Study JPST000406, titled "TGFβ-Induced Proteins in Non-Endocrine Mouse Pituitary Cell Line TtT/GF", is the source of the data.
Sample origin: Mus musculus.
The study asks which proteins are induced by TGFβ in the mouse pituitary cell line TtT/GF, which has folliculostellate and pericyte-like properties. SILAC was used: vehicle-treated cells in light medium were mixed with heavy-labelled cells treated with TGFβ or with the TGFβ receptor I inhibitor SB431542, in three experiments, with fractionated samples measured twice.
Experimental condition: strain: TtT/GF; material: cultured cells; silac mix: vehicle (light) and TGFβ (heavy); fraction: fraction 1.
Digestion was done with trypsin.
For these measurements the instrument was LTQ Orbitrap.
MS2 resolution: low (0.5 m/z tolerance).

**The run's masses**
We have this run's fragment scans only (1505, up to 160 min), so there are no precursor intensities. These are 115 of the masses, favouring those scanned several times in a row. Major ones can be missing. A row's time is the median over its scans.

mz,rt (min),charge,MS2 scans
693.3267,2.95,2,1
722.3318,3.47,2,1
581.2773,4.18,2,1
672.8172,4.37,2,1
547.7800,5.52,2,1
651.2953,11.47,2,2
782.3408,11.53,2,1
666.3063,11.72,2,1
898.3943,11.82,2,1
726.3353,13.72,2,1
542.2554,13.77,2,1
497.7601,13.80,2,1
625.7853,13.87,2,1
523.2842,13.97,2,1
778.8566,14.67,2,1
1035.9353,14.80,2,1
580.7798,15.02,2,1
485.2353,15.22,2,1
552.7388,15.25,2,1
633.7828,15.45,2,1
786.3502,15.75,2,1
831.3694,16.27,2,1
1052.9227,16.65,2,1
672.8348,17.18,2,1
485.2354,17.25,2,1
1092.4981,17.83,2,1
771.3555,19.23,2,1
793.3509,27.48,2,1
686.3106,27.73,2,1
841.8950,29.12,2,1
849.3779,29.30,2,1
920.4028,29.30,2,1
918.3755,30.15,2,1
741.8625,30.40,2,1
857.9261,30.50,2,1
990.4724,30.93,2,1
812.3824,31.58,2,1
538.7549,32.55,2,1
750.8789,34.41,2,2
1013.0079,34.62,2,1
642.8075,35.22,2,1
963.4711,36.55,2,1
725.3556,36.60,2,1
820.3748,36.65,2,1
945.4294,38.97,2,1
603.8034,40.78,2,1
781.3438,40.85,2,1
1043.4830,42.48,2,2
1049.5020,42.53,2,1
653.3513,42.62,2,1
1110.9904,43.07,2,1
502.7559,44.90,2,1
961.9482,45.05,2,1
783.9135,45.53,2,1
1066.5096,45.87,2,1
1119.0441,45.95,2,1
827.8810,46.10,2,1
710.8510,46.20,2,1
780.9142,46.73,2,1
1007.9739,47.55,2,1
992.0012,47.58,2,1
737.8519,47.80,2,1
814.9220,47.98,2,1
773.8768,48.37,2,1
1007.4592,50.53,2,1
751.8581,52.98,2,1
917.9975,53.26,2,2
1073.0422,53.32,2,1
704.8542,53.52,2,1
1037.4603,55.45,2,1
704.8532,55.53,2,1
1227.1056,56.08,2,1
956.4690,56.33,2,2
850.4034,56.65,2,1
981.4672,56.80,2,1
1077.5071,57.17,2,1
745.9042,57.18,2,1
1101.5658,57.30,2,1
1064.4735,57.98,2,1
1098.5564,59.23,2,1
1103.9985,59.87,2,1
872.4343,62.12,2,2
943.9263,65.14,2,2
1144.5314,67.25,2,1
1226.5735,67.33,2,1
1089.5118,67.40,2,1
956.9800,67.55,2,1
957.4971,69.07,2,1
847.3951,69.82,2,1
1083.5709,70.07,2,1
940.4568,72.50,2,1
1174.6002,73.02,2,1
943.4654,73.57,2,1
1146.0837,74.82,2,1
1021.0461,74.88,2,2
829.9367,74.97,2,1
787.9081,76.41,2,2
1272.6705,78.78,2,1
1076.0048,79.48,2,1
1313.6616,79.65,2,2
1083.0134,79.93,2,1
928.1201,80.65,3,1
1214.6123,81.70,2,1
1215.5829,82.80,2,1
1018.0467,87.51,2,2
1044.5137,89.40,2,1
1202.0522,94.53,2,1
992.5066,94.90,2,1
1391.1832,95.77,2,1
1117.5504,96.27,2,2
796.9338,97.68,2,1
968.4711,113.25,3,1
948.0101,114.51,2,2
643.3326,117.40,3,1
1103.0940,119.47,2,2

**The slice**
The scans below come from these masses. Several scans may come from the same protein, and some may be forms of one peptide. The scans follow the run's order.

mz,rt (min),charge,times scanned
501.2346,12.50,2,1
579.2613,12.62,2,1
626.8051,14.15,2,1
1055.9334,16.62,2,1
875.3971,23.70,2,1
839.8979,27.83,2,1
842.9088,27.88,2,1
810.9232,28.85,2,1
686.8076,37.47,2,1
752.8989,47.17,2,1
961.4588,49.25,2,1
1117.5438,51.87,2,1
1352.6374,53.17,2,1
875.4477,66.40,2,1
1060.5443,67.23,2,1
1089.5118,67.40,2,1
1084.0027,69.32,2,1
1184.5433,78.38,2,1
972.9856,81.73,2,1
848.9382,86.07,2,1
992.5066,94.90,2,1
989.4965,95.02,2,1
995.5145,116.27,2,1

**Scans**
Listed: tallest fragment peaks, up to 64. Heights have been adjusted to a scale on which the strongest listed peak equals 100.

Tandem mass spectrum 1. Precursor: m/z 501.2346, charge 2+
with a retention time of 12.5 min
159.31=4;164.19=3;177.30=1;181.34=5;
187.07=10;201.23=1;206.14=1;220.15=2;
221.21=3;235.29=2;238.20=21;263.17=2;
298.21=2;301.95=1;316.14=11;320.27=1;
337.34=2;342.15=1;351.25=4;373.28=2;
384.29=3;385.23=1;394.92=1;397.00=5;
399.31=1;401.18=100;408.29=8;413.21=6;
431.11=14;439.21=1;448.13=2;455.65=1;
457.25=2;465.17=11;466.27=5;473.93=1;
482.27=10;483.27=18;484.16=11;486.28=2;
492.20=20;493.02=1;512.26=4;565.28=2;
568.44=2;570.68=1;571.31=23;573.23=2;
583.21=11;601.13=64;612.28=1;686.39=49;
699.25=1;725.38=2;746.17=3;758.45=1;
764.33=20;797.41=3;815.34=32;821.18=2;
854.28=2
Candidate: DAEDAVYGR[Label:13C(6)] (near certain, 99%)
Peak annotations: 401.18 [y3], 601.13 [b6], 686.39 [y6], 815.34 [y7], 571.31 [y5], 238.20 [y2], 764.33 [b7], 492.20 [parent-H2O++], 483.27 [y4-NH3], 431.11 [b4], 316.14 [b3], 583.21 [b6-H2O], 482.27 [y4-H2O], 187.07 [b2], 408.29 [y7++], 413.21 [b4-H2O], 164.19 [y1-NH3], 384.29 [y3-NH3], 797.41 [y7-H2O], 746.17 [b7-H2O], 221.21 [y2-NH3], 821.18 [b8], 385.23 [y3-NH3 13C]

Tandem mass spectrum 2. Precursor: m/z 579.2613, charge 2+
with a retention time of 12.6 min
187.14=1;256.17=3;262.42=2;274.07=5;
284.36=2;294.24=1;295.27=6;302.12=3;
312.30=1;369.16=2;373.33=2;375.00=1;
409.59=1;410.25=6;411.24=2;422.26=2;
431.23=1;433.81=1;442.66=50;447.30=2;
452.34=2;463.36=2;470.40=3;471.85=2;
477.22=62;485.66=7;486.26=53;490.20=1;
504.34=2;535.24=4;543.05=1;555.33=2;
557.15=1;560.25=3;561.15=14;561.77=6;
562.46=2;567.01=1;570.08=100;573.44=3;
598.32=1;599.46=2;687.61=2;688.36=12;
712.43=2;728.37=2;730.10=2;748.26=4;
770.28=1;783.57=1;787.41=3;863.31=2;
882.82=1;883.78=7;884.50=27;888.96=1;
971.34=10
Candidate: GESPVDYDGGR[Label:13C(6)] (near certain, 99%)
Peak annotations: 570.08 [parent-H2O++], 477.22 [y9-H2O++], 486.26 [y9++], 442.66 [y8++], 884.50 [y8], 688.36 [y6], 971.34 [y9], 410.25 [y4], 295.27 [y3], 274.07 [b3], 748.26 [b7], 470.40 [b5], 573.44 [y5], 787.41 [y7], 256.17 [b3-H2O], 452.34 [b5-H2O], 863.31 [b8], 411.24 [y4 13C]

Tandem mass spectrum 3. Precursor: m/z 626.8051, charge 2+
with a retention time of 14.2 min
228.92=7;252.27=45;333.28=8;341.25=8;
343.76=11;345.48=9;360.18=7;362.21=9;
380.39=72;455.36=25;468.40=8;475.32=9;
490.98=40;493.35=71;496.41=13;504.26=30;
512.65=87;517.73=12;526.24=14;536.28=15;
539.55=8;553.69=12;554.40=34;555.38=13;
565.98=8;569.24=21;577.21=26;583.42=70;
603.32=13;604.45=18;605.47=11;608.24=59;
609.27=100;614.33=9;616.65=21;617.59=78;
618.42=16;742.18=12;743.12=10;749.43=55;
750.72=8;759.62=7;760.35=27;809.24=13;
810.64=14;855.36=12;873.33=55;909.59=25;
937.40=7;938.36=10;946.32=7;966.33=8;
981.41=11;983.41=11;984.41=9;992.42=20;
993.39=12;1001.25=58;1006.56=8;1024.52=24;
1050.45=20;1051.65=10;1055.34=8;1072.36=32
Candidate: DLDC[Carbamidomethyl]QQLQAR[Label:13C(6)] (near certain, 99%)
Peak annotations: 512.65 [y8++], 617.59 [parent-H2O++], 380.39 [y3], 493.35 [y4], 1001.25 [b8], 873.33 [b7], 749.43 [y6], 252.27 [y2], 1072.36 [b9], 504.26 [b4], 760.35 [b6], 455.36 [y7++], 909.59 [y7], 1024.52 [y8], 855.36 [b7-H2O], 742.18 [b6-H2O], 983.41 [b8-H2O], 362.21 [y3-H2O], 475.32 [y4-H2O], 614.33 [b5-H2O], 1006.56 [y8-H2O], 228.92 [b2]

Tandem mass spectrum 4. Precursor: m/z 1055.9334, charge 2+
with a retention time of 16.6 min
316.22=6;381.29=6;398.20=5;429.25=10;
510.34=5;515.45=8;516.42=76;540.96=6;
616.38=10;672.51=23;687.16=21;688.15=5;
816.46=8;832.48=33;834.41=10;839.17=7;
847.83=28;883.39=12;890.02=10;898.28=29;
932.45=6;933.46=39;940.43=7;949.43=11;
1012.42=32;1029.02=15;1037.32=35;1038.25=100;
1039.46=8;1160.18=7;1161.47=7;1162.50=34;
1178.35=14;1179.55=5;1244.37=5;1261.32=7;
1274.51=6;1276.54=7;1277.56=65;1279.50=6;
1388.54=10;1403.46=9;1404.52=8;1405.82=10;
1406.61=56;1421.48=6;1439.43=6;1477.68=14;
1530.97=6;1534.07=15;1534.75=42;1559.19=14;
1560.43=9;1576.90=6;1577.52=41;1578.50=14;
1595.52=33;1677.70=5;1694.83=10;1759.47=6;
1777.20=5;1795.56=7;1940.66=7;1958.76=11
Candidate: EGETC[Carbamidomethyl]GAEDNDTC[Carbamidomethyl]GVSLYK[Label:13C(6)] (near certain, 99%)
Peak annotations: 516.42 [y4], 1277.56 [y11], 1406.61 [y12], 1534.75 [y14], 1577.52 [b15-H2O], 933.46 [y8], 1162.50 [y10], 832.48 [y7], 1595.52 [b15], 898.28 [y16++], 847.83 [y15++], 672.51 [y6], 687.16 [b7-H2O], 1477.68 [y13], 1178.35 [b11], 1578.50 [b15-H2O 13C], 949.43 [b9], 1958.76 [b18], 834.41 [b8], 1388.54 [y12-H2O], 429.25 [y3], 616.38 [b6-H2O], 1694.83 [y15], 816.46 [b8-H2O], 1261.32 [b12-H2O], 1795.56 [b17], 1161.47 [b11-NH3], 1940.66 [b18-H2O], 1279.50 [b12], 1421.48 [b13-H2O], 1439.43 [b13], 688.15 [b7-H2O 13C], 1677.70 [y15-NH3]

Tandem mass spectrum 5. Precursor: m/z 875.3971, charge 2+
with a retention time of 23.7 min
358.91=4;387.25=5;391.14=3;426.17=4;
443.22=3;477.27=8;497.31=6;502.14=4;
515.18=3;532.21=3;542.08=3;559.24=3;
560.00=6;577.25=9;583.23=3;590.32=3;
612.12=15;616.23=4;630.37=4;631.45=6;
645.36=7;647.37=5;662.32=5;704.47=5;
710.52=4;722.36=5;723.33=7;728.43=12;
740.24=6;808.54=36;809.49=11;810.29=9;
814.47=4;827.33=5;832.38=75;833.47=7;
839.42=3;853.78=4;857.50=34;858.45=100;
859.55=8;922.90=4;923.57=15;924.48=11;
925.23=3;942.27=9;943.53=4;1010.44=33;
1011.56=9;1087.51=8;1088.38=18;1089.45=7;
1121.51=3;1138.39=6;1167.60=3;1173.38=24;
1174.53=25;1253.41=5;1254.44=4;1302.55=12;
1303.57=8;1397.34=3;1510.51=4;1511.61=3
Candidate: ADNFEYSDPVDGSISK[Label:13C(6)] (near certain, 99%)
Peak annotations: 808.54 [y8], 1010.44 [y10], 1173.38 [y11], 923.57 [y9], 612.12 [y6], 1302.55 [y12], 809.49 [y8 13C], 924.48 [y9 13C], 942.27 [b8], 1011.56 [y10 13C], 577.25 [b5], 1303.57 [y12 13C], 723.33 [b6-NH3], 497.31 [y5], 560.00 [b5-NH3], 740.24 [b6], 1138.39 [b10], 1253.41 [b11], 722.36 [b6-H2O], 827.33 [b7], 1254.44 [b11 13C], 1510.51 [b14], 559.24 [b5-H2O], 925.23 [b8-NH3], 1511.61 [b14 13C], 1397.34 [b13], 1121.51 [b10-NH3]

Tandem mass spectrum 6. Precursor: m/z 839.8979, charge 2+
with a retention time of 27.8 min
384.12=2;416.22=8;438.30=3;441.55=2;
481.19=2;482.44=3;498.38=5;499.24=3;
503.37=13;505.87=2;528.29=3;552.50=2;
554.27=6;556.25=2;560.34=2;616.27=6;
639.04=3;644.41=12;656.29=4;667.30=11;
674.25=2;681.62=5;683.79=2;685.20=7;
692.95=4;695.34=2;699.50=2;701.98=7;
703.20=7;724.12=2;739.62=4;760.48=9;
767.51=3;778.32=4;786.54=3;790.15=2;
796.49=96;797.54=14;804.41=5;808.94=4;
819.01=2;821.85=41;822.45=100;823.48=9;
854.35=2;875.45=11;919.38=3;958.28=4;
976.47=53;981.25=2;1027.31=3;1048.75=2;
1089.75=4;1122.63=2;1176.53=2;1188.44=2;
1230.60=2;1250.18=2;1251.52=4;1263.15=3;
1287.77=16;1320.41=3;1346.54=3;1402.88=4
Candidate: EFDPTITDGSLSGPSR (near certain, 99%)
Peak annotations: 976.47 [y10], 1287.77 [y13], 503.37 [y5], 644.41 [y13++], 875.45 [y9], 760.48 [y8], 416.22 [y4], 701.98 [y14++], 616.27 [y6], 804.41 [b7], 1089.75 [y11], 1402.88 [y14], 919.38 [b8], 786.54 [b7-H2O], 438.30 [y9++], 1176.53 [b11]

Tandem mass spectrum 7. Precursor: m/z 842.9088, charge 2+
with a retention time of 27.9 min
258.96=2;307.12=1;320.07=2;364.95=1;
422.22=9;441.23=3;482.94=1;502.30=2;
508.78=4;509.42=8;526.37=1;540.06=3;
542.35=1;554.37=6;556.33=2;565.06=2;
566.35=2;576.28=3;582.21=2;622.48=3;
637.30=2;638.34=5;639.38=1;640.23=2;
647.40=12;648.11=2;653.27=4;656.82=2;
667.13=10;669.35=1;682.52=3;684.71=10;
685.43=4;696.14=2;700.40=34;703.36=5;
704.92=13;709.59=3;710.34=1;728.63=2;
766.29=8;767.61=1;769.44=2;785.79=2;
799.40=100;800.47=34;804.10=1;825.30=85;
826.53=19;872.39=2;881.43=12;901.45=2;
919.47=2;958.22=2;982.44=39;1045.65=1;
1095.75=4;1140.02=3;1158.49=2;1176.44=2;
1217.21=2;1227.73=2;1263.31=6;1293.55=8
Against scan 6, this peptide measures about 6.02 Da heavier. Moved by the same mass: that scan's y4 to 422.22, y5 to 509.42, y6 to 622.48, y8 to 766.29, y9 to 881.43.
Candidate: EFDPTITDGSLSGPSR[Label:13C(6)] (near certain, 99%)
Peak annotations: 982.44 [y10], 704.92 [y14++], 647.40 [y13++], 881.43 [y9], 422.22 [y4], 509.42 [y5], 766.29 [y8], 1293.55 [y13], 1263.31 [b12], 703.36 [b6], 638.34 [y13-H2O++], 1095.75 [y11], 685.43 [b6-H2O], 709.59 [y7], 622.48 [y6], 441.23 [y9++], 901.45 [b8-H2O], 769.44 [y15-H2O++]

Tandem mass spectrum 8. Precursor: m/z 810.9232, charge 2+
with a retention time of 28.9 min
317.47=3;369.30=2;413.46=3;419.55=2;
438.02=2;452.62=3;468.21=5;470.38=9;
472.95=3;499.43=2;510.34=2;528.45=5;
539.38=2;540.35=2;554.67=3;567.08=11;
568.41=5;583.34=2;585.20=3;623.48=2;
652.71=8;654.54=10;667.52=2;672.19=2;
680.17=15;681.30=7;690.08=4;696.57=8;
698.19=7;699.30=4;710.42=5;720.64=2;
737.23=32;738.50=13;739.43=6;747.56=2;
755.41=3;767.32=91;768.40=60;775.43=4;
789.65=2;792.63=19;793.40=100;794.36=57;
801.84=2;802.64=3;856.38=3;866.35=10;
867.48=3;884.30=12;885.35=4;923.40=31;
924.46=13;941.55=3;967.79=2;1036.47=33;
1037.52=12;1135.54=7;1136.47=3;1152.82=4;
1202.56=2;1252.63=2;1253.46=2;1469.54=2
Candidate: EIDQVLGEGPITSEK[Label:13C(6)] (near certain, 99%)
Peak annotations: 1036.47 [y10], 737.23 [y7], 923.40 [y9], 680.17 [b6-H2O or y6], 924.46 [y9 13C], 884.30 [b8], 1037.52 [y10 13C], 567.08 [b5-H2O], 866.35 [y8], 698.19 [b6], 1135.54 [y11], 468.21 [b4-H2O], 885.35 [b8 13C], 699.30 [b6 13C], 867.48 [y8 13C], 856.38 [a8], 585.20 [b5], 1136.47 [y11 13C], 755.41 [b7], 1252.63 [b12], 583.34 [y5], 1253.46 [b12 13C]

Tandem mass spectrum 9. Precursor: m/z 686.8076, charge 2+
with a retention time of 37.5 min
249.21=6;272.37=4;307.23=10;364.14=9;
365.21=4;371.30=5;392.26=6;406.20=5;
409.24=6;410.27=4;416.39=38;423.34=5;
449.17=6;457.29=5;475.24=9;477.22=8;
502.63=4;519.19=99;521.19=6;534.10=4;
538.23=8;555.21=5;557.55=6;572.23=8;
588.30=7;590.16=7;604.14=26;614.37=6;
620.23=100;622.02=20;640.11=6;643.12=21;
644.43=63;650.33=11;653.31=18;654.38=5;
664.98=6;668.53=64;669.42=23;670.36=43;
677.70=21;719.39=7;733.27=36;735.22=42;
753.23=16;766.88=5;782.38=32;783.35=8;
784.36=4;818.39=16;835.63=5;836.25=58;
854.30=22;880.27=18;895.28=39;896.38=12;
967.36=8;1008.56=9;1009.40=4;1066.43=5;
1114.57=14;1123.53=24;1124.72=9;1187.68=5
Candidate: FDELDM[Oxidation]SPGDPK[Label:13C(6)] (very likely, 85%); else anything else (long shot, 15%)
Peak annotations: 620.23 [b5], 519.19 [y5], 836.25 [b7-H2O], 1123.53 [b10], 854.30 [b7], 677.70 [parent-H2O++], 753.23 [y7], 364.14 [a3], 1008.56 [b9], 1124.72 [b10 13C], 477.22 [a4], 588.30 [y6-H2O], 392.26 [b3], 1009.40 [b9 13C]

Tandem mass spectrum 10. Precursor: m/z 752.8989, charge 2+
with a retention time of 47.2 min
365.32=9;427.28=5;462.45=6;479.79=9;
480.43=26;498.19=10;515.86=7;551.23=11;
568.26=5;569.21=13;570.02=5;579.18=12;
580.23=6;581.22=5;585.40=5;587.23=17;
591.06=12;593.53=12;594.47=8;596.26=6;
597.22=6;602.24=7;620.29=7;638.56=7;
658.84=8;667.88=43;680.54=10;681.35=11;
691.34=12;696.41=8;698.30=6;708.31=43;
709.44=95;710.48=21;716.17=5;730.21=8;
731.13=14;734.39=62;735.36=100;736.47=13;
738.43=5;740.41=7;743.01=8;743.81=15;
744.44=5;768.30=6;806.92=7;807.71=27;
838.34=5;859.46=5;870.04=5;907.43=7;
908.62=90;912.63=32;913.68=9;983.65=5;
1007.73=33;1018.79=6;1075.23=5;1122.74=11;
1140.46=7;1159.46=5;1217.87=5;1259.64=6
Candidate: LGPDDVTVDIDAIR[Label:13C(6)] (near certain, 99%)
Peak annotations: 908.62 [y8], 667.88 [y12++], 1007.73 [y9], 912.63 [b9], 807.71 [y7], 480.43 [y4], 593.53 [y5], 1122.74 [y10], 680.54 [b7-H2O], 365.32 [b4-H2O or y3], 913.68 [b9 13C], 462.45 [y4-H2O]

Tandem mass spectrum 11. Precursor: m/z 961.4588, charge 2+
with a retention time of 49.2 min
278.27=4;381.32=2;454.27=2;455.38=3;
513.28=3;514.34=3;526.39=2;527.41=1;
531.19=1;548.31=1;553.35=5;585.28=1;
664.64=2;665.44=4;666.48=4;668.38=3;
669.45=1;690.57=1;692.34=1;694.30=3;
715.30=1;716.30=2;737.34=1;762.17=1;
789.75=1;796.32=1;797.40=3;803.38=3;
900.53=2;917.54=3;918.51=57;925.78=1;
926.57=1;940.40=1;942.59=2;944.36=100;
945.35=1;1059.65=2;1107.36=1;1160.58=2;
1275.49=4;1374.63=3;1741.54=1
Candidate: FASEIVDTVYEDGDSIR[Label:13C(6)] (near certain, 99%)
Peak annotations: 944.36 [b9-H2O], 553.35 [y5], 278.27 [a3], 1275.49 [y11], 1374.63 [y12], 668.38 [y6], 797.40 [y7], 381.32 [y3], 942.59 [y8-H2O], 1160.58 [y10], 945.35 [b9-H2O 13C], 548.31 [b5], 669.45 [y6 13C]

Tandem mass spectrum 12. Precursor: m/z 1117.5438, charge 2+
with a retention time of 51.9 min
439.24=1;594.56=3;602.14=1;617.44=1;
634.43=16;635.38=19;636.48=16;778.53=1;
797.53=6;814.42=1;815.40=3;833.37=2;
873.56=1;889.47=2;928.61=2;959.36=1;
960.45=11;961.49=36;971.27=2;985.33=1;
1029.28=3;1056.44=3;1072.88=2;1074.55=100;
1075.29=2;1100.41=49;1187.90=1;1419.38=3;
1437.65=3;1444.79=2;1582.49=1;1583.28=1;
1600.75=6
Candidate: DLYANNVLSGGTTMYPGIADR[Label:13C(6)] (very likely, 90%)
Peak annotations: 634.43 [y6], 797.53 [y7], 1600.75 [b15], 1437.65 [b14], 594.56 [y11++], 928.61 [y8]

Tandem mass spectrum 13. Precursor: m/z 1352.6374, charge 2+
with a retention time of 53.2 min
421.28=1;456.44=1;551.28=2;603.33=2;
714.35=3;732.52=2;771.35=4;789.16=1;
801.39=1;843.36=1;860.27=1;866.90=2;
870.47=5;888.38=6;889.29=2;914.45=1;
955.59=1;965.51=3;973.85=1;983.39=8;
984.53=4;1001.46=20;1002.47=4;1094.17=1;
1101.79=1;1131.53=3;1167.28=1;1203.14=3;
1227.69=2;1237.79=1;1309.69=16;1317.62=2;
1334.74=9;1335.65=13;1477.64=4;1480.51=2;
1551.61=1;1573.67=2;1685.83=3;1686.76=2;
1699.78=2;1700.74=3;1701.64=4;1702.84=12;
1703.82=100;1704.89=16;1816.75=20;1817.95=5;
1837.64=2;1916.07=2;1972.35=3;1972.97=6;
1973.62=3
Candidate: SPDVGLYGVIPEC[Carbamidomethyl]GETYQSDLAEAK[Label:13C(6)] (very likely, 90%)
Peak annotations: 1703.82 [y15], 1816.75 [y16], 1001.46 [b10], 1704.89 [y15 13C], 983.39 [b10-H2O], 1972.97 [y18], 888.38 [b9], 870.47 [b9-H2O], 1817.95 [y16 13C], 1477.64 [y13], 1002.47 [b10 13C], 771.35 [b8-H2O], 1131.53 [y10], 714.35 [b7-H2O], 1203.14 [y22++], 1685.83 [y15-H2O], 732.52 [b7], 1916.07 [y17], 1317.62 [y12], 889.29 [b9 13C], 551.28 [b6-H2O], 1227.69 [b12], 1573.67 [b15]

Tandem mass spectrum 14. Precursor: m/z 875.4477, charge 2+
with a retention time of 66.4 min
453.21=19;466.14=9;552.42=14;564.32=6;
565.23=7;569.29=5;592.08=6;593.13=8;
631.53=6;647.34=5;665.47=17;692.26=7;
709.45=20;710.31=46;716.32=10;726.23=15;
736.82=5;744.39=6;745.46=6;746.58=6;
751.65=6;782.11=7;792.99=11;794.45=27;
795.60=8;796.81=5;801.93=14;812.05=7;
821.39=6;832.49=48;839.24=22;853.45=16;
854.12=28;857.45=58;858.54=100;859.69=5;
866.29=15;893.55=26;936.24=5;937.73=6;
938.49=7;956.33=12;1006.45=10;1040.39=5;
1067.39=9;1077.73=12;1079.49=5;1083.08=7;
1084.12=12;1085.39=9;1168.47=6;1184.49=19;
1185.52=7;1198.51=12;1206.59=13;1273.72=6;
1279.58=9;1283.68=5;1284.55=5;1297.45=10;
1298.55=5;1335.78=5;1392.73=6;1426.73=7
Candidate: EEVGEEAIVELVENGK[Label:13C(6)] (near certain, 99%)
Peak annotations: 857.45 [b8], 794.45 [y7], 893.55 [y8], 839.24 [b8-H2O], 453.21 [y4], 665.47 [y6], 866.29 [parent-H2O++], 726.23 [b7-H2O], 552.42 [y5], 801.93 [y15-H2O++], 1206.59 [y11], 1077.73 [y10], 956.33 [b9], 1198.51 [b11], 1297.45 [b12], 1006.45 [y9], 716.32 [a7], 1279.58 [b12-H2O], 1085.39 [b10], 1067.39 [b10-H2O], 795.60 [y7 13C], 938.49 [b9-H2O], 1426.73 [b13], 1392.73 [y13], 746.58 [y14++], 744.39 [b7], 1335.78 [y12], 1298.55 [b12 13C], 647.34 [y6-H2O]

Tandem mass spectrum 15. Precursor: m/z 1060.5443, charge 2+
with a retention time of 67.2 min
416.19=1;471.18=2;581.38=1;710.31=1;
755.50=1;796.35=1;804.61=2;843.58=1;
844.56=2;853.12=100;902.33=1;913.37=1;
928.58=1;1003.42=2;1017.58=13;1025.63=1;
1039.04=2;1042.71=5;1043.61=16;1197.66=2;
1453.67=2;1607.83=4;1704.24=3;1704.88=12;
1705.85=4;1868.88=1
Candidate: SDNVPPPTDLQFVELTDVK[Label:13C(6)] (very likely, 90%)
Peak annotations: 853.12 [y15++], 1704.88 [y15], 1705.85 [y15 13C], 1607.83 [y14], 1868.88 [b17], 416.19 [b4], 581.38 [y5], 710.31 [y6]

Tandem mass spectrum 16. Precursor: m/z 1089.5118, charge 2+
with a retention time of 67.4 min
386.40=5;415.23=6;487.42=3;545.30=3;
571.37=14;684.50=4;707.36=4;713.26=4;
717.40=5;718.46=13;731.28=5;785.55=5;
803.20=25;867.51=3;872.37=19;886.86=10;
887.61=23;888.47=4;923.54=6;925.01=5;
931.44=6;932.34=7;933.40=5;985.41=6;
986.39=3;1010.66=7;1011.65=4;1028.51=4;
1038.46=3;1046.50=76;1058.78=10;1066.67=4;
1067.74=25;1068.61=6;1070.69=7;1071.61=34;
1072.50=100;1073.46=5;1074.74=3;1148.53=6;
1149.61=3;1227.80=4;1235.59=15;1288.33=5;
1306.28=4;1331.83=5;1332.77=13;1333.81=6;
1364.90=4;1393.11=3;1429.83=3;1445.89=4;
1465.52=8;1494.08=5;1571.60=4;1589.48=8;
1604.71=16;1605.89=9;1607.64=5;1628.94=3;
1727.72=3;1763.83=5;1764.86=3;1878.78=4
Candidate: FADDTYTESYISTIGVDFK[Label:13C(6)] (near certain, 99%)
Peak annotations: 872.37 [y8], 1235.59 [y11], 571.37 [y5], 1465.52 [y13], 985.41 [y9], 1148.53 [y10], 415.23 [y3], 1607.64 [b14], 1763.83 [b16], 1878.78 [b17], 713.26 [b6], 986.39 [y9 13C], 1764.86 [b16 13C], 1149.61 [y10 13C]

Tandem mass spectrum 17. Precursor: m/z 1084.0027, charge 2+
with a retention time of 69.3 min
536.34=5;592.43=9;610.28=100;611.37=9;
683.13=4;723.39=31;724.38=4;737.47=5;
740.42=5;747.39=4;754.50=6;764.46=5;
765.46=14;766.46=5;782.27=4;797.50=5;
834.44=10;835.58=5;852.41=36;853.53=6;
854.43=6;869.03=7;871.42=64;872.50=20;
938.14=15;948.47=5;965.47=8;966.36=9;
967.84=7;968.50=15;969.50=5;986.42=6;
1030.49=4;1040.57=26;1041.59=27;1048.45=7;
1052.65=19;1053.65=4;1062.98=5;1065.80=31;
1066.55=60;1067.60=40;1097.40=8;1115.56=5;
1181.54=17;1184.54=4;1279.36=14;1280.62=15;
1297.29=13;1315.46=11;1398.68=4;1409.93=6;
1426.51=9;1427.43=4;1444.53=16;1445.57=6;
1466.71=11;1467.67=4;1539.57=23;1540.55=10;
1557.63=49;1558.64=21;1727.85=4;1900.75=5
Candidate: EYFGGFGEVESIELPMDNK[Label:13C(6)] (near certain, 99%)
Peak annotations: 610.28 [y5], 1557.63 [b14], 852.41 [y7], 723.39 [y6], 1539.57 [b14-H2O], 1558.64 [b14 13C], 1052.65 [y9], 1181.54 [y10], 1444.53 [b13], 938.14 [y17++], 968.50 [b9-H2O], 1280.62 [y11], 1466.71 [y13], 1315.46 [b12], 834.44 [y7-H2O], 1540.55 [b14-H2O 13C], 1426.51 [b13-H2O], 611.37 [y5 13C], 1097.40 [b10-H2O], 965.47 [y8], 986.42 [b9], 853.53 [y7 13C], 1445.57 [b13 13C], 1900.75 [b17], 948.47 [y8-NH3], 835.58 [y7-H2O 13C], 1115.56 [b10], 969.50 [b9-H2O 13C], 536.34 [b5-H2O], 740.42 [b7-H2O], 1427.43 [b13-H2O 13C], 1184.54 [b11-H2O], 683.13 [b6-H2O], 1467.67 [y13 13C], 1727.85 [y16], 724.38 [y6 13C], 1053.65 [y9 13C]

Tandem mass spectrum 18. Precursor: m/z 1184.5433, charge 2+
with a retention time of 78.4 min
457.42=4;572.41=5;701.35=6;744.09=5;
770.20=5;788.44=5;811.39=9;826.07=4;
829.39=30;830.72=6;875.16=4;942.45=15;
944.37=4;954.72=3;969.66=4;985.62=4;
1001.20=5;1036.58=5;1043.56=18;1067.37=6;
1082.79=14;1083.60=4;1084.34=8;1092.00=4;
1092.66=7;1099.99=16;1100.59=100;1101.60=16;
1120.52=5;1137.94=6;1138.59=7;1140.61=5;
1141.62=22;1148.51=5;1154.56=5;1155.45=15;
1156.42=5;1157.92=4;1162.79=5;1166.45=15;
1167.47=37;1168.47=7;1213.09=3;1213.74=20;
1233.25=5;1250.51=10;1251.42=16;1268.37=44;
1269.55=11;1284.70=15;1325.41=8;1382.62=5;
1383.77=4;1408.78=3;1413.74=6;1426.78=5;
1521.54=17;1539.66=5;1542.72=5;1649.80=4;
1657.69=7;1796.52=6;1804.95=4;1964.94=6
Candidate: NAFAC[Carbamidomethyl]FDEEAIGTIQEDYLR[Label:13C(6)] (near certain, 99%)
Peak annotations: 1100.59 [y9], 1268.37 [b11], 829.39 [y6], 1213.74 [y10], 1043.56 [y8], 1521.54 [b14-H2O], 1251.42 [b11-NH3], 1101.60 [y9 13C], 942.45 [y7], 1155.45 [b10], 1284.70 [y11], 1269.55 [b11 13C], 1250.51 [b11-H2O], 811.39 [y6-H2O], 1325.41 [b12], 1084.34 [b9], 1657.69 [y14], 701.35 [y5], 1964.94 [y16], 1413.74 [y12], 1067.37 [b9-NH3], 1542.72 [y13], 1539.66 [b14], 1156.42 [b10 13C], 572.41 [y4], 1092.00 [y18++], 1649.80 [b15-H2O], 1804.95 [y15]

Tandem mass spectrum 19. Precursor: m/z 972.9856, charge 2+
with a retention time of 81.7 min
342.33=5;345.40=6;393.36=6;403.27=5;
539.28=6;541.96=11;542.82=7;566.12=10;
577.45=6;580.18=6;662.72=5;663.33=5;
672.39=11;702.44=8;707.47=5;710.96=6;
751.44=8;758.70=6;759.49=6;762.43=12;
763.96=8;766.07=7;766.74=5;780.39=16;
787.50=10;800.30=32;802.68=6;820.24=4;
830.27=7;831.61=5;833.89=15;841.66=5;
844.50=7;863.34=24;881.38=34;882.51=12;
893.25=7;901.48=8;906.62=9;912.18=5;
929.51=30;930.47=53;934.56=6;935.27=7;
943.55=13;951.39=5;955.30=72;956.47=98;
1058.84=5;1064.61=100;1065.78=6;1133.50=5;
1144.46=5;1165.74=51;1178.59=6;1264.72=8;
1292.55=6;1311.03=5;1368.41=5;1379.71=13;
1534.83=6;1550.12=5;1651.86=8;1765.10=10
Candidate: DYTGEDVTPENFLAVLR[Label:13C(6)] (near certain, 99%)
Peak annotations: 1064.61 [y9], 1165.74 [y10], 881.38 [b8], 863.34 [b8-H2O], 780.39 [b7], 833.89 [y15++], 1379.71 [y12], 762.43 [b7-H2O], 882.51 [b8 13C], 1765.10 [b16], 566.12 [b5], 906.62 [y16-H2O++], 1651.86 [b15], 1264.72 [y11], 393.36 [y3], 577.45 [y5], 1534.83 [b14-H2O], 1065.78 [y9 13C], 707.47 [y6-NH3], 663.33 [b6-H2O]

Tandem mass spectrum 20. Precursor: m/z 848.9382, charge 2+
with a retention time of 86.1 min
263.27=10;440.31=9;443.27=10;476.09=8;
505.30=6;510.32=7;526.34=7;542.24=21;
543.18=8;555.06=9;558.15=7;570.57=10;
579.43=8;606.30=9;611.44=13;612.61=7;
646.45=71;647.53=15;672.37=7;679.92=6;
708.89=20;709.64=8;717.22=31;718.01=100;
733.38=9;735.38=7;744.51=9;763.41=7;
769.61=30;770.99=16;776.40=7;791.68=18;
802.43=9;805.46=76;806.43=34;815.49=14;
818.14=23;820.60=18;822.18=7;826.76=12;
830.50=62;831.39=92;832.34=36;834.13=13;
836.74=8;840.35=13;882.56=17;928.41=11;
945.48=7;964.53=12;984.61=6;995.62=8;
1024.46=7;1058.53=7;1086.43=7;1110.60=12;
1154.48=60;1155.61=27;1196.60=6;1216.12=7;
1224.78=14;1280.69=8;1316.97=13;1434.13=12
Candidate: DFPLNDLLSATELDK[Label:13C(6)] (near certain, 99%)
Peak annotations: 718.01 [y13++], 769.61 [y7], 791.68 [y14++], 882.56 [y8], 1224.78 [y11], 815.49 [b7], 840.35 [parent-H2O++], 611.44 [y5], 1110.60 [y10], 263.27 [b2], 995.62 [y9], 510.32 [y4], 612.61 [y5 13C]

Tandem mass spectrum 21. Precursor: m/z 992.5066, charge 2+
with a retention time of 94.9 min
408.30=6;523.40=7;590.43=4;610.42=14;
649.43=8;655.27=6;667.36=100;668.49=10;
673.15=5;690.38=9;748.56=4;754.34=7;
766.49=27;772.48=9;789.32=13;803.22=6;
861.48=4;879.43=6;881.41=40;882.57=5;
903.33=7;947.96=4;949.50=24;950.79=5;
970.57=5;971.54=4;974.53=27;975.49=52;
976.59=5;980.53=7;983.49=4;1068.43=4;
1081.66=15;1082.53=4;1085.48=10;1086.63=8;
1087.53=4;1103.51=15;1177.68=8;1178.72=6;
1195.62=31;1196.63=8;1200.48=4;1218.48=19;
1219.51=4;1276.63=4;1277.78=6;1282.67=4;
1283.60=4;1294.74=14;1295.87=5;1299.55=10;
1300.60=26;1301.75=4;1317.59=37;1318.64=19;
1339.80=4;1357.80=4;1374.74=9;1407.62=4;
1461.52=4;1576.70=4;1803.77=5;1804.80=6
Candidate: DFVTNLVNSLDVGSDNIR[Label:13C(6)] (near certain, 99%)
Peak annotations: 667.36 [y6], 881.41 [y8], 1317.59 [b12], 1195.62 [y11], 766.49 [y7], 1300.60 [b12-NH3], 1218.48 [b11], 1318.64 [b12 13C], 1081.66 [y10], 1103.51 [b10], 610.42 [y5], 1294.74 [y12], 789.32 [b7], 1299.55 [b12-H2O], 1085.48 [b10-H2O], 668.49 [y6 13C], 772.48 [b7-NH3], 1374.74 [b13], 690.38 [b6], 1177.68 [y11-H2O], 1196.63 [y11 13C], 649.43 [y6-H2O], 523.40 [y4], 903.33 [b8], 408.30 [y3], 1277.78 [y12-NH3], 1804.80 [b17 13C], 1803.77 [b17], 1295.87 [y12 13C], 882.57 [y8 13C], 673.15 [b6-NH3], 1082.53 [y10 13C], 1301.75 [b12-NH3 13C], 748.56 [y7-H2O], 1219.51 [b11 13C], 1200.48 [b11-H2O], 983.49 [parent-H2O++], 1576.70 [b15], 1276.63 [y12-H2O], 1357.80 [b13-NH3], 861.48 [y16++], 1407.62 [y13]

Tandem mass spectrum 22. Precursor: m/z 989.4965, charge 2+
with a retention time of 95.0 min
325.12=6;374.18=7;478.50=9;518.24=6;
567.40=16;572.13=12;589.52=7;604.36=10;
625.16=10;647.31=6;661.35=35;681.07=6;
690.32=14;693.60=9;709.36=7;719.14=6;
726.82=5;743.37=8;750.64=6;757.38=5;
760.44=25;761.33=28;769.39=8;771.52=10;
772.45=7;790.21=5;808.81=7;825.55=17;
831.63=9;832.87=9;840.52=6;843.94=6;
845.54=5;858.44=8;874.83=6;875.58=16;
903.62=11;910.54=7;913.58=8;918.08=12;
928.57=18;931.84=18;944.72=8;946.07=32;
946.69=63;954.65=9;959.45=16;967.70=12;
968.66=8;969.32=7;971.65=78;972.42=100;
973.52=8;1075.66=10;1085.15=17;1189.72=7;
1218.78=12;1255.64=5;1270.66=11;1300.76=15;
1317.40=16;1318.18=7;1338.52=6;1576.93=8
Compared with scan 21, this peptide measures about 6.02 Da lighter. Shared peaks include scan 21's b6, b8, b11 and b15. Moved by the same mass: that scan's y5 to 604.36, y6 to 661.35, y7 to 760.44, y10 to 1075.66, y11 to 1189.72.
Candidate: DFVTNLVNSLDVGSDNIR (near certain, 99%)
Peak annotations: 972.42 [b9-H2O], 971.65 [y9-NH3], 661.35 [y6], 760.44 [y7], 875.58 [y8 or a8], 1300.76 [b12-NH3], 690.32 [b6], 1218.78 [b11], 903.62 [b8], 1270.66 [y12-H2O], 1075.66 [y10], 771.52 [b7-H2O], 604.36 [y5], 743.37 [y7-NH3], 1576.93 [b15], 1189.72 [y11]

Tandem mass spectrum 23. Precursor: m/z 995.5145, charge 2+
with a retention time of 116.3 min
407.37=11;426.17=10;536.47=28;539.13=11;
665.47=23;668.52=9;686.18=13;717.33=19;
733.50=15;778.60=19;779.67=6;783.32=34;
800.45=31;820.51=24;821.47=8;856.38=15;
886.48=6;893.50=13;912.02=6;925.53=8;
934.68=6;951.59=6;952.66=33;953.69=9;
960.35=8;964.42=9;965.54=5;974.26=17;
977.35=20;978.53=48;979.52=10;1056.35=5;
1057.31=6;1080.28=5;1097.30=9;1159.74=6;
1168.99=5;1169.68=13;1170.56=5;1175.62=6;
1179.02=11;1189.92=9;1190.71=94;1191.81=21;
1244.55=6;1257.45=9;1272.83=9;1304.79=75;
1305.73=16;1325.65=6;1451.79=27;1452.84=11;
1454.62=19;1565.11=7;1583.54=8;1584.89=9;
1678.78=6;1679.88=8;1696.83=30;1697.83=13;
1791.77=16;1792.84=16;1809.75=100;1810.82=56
Candidate: DYFLFNPVTDIEEIIR[Label:13C(6)] (near certain, 99%)
Peak annotations: 1809.75 [b15], 1190.71 [y10], 1304.79 [y11], 1810.82 [b15 13C], 978.53 [b8-H2O], 783.32 [b6-NH3], 800.45 [b6], 1696.83 [b14], 536.47 [y4], 1451.79 [y12], 665.47 [y5], 1191.81 [y10 13C], 1454.62 [b12], 778.60 [y6], 1305.73 [y11 13C], 893.50 [y7], 1697.83 [b14 13C], 407.37 [y3], 1452.84 [y12 13C], 426.17 [b3], 1679.88 [b14-NH3], 1325.65 [b11], 1678.78 [b14-H2O], 779.67 [y6 13C]

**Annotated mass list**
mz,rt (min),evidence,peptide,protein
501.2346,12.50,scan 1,DAEDAVYGR[Label:13C(6)],Srsf1
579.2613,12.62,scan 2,GESPVDYDGGR[Label:13C(6)],Pdia6
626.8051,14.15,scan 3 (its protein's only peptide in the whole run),DLDC[Carbamidomethyl]QQLQAR[Label:13C(6)],Eea1 (rests on one peptide)
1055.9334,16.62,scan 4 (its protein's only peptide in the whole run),EGETC[Carbamidomethyl]GAEDNDTC[Carbamidomethyl]GVSLYK[Label:13C(6)],Fbln2 (rests on one peptide)
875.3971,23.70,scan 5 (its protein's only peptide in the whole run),ADNFEYSDPVDGSISK[Label:13C(6)],Pgm1 (rests on one peptide)
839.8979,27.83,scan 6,EFDPTITDGSLSGPSR,Cald1
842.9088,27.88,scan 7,EFDPTITDGSLSGPSR[Label:13C(6)],Cald1
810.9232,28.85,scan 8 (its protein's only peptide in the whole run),EIDQVLGEGPITSEK[Label:13C(6)],Cyp20a1 (rests on one peptide)
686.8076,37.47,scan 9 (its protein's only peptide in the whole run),FDELDM[Oxidation]SPGDPK[Label:13C(6)],Tbc1d10a (rests on one peptide)
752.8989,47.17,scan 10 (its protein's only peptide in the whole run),LGPDDVTVDIDAIR[Label:13C(6)],Ube3a (rests on one peptide)
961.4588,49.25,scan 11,FASEIVDTVYEDGDSIR[Label:13C(6)],Col6a3
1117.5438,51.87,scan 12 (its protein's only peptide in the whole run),DLYANNVLSGGTTMYPGIADR[Label:13C(6)],Acta2 (or a close relative) (rests on one peptide)
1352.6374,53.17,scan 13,SPDVGLYGVIPEC[Carbamidomethyl]GETYQSDLAEAK[Label:13C(6)],Iqgap1
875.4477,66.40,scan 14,EEVGEEAIVELVENGK[Label:13C(6)],Myh9
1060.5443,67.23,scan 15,SDNVPPPTDLQFVELTDVK[Label:13C(6)],Fn1
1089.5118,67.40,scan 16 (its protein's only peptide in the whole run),FADDTYTESYISTIGVDFK[Label:13C(6)],Rab1b (or a close relative) (rests on one peptide)
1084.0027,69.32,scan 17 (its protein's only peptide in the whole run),EYFGGFGEVESIELPMDNK[Label:13C(6)],Hnrnpd (rests on one peptide)
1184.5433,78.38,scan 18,NAFAC[Carbamidomethyl]FDEEAIGTIQEDYLR[Label:13C(6)],a variant or close relative of Myl12b
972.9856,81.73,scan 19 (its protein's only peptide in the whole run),DYTGEDVTPENFLAVLR[Label:13C(6)],Lgmn (rests on one peptide)
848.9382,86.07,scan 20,DFPLNDLLSATELDK[Label:13C(6)],Dync1h1
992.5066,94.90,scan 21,DFVTNLVNSLDVGSDNIR[Label:13C(6)],Col6a3
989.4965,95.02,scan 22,DFVTNLVNSLDVGSDNIR,Col6a3
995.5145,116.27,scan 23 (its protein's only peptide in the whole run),DYFLFNPVTDIEEIIR[Label:13C(6)],Slc25a24 (rests on one peptide)

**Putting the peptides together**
- Scans 11, 21 and 22: 2 peptides of Collagen alpha-3(VI) chain (Col6a3, E9PWQ3). These scans cover residues 659-676 and 1658-1674 of its 3284 residues.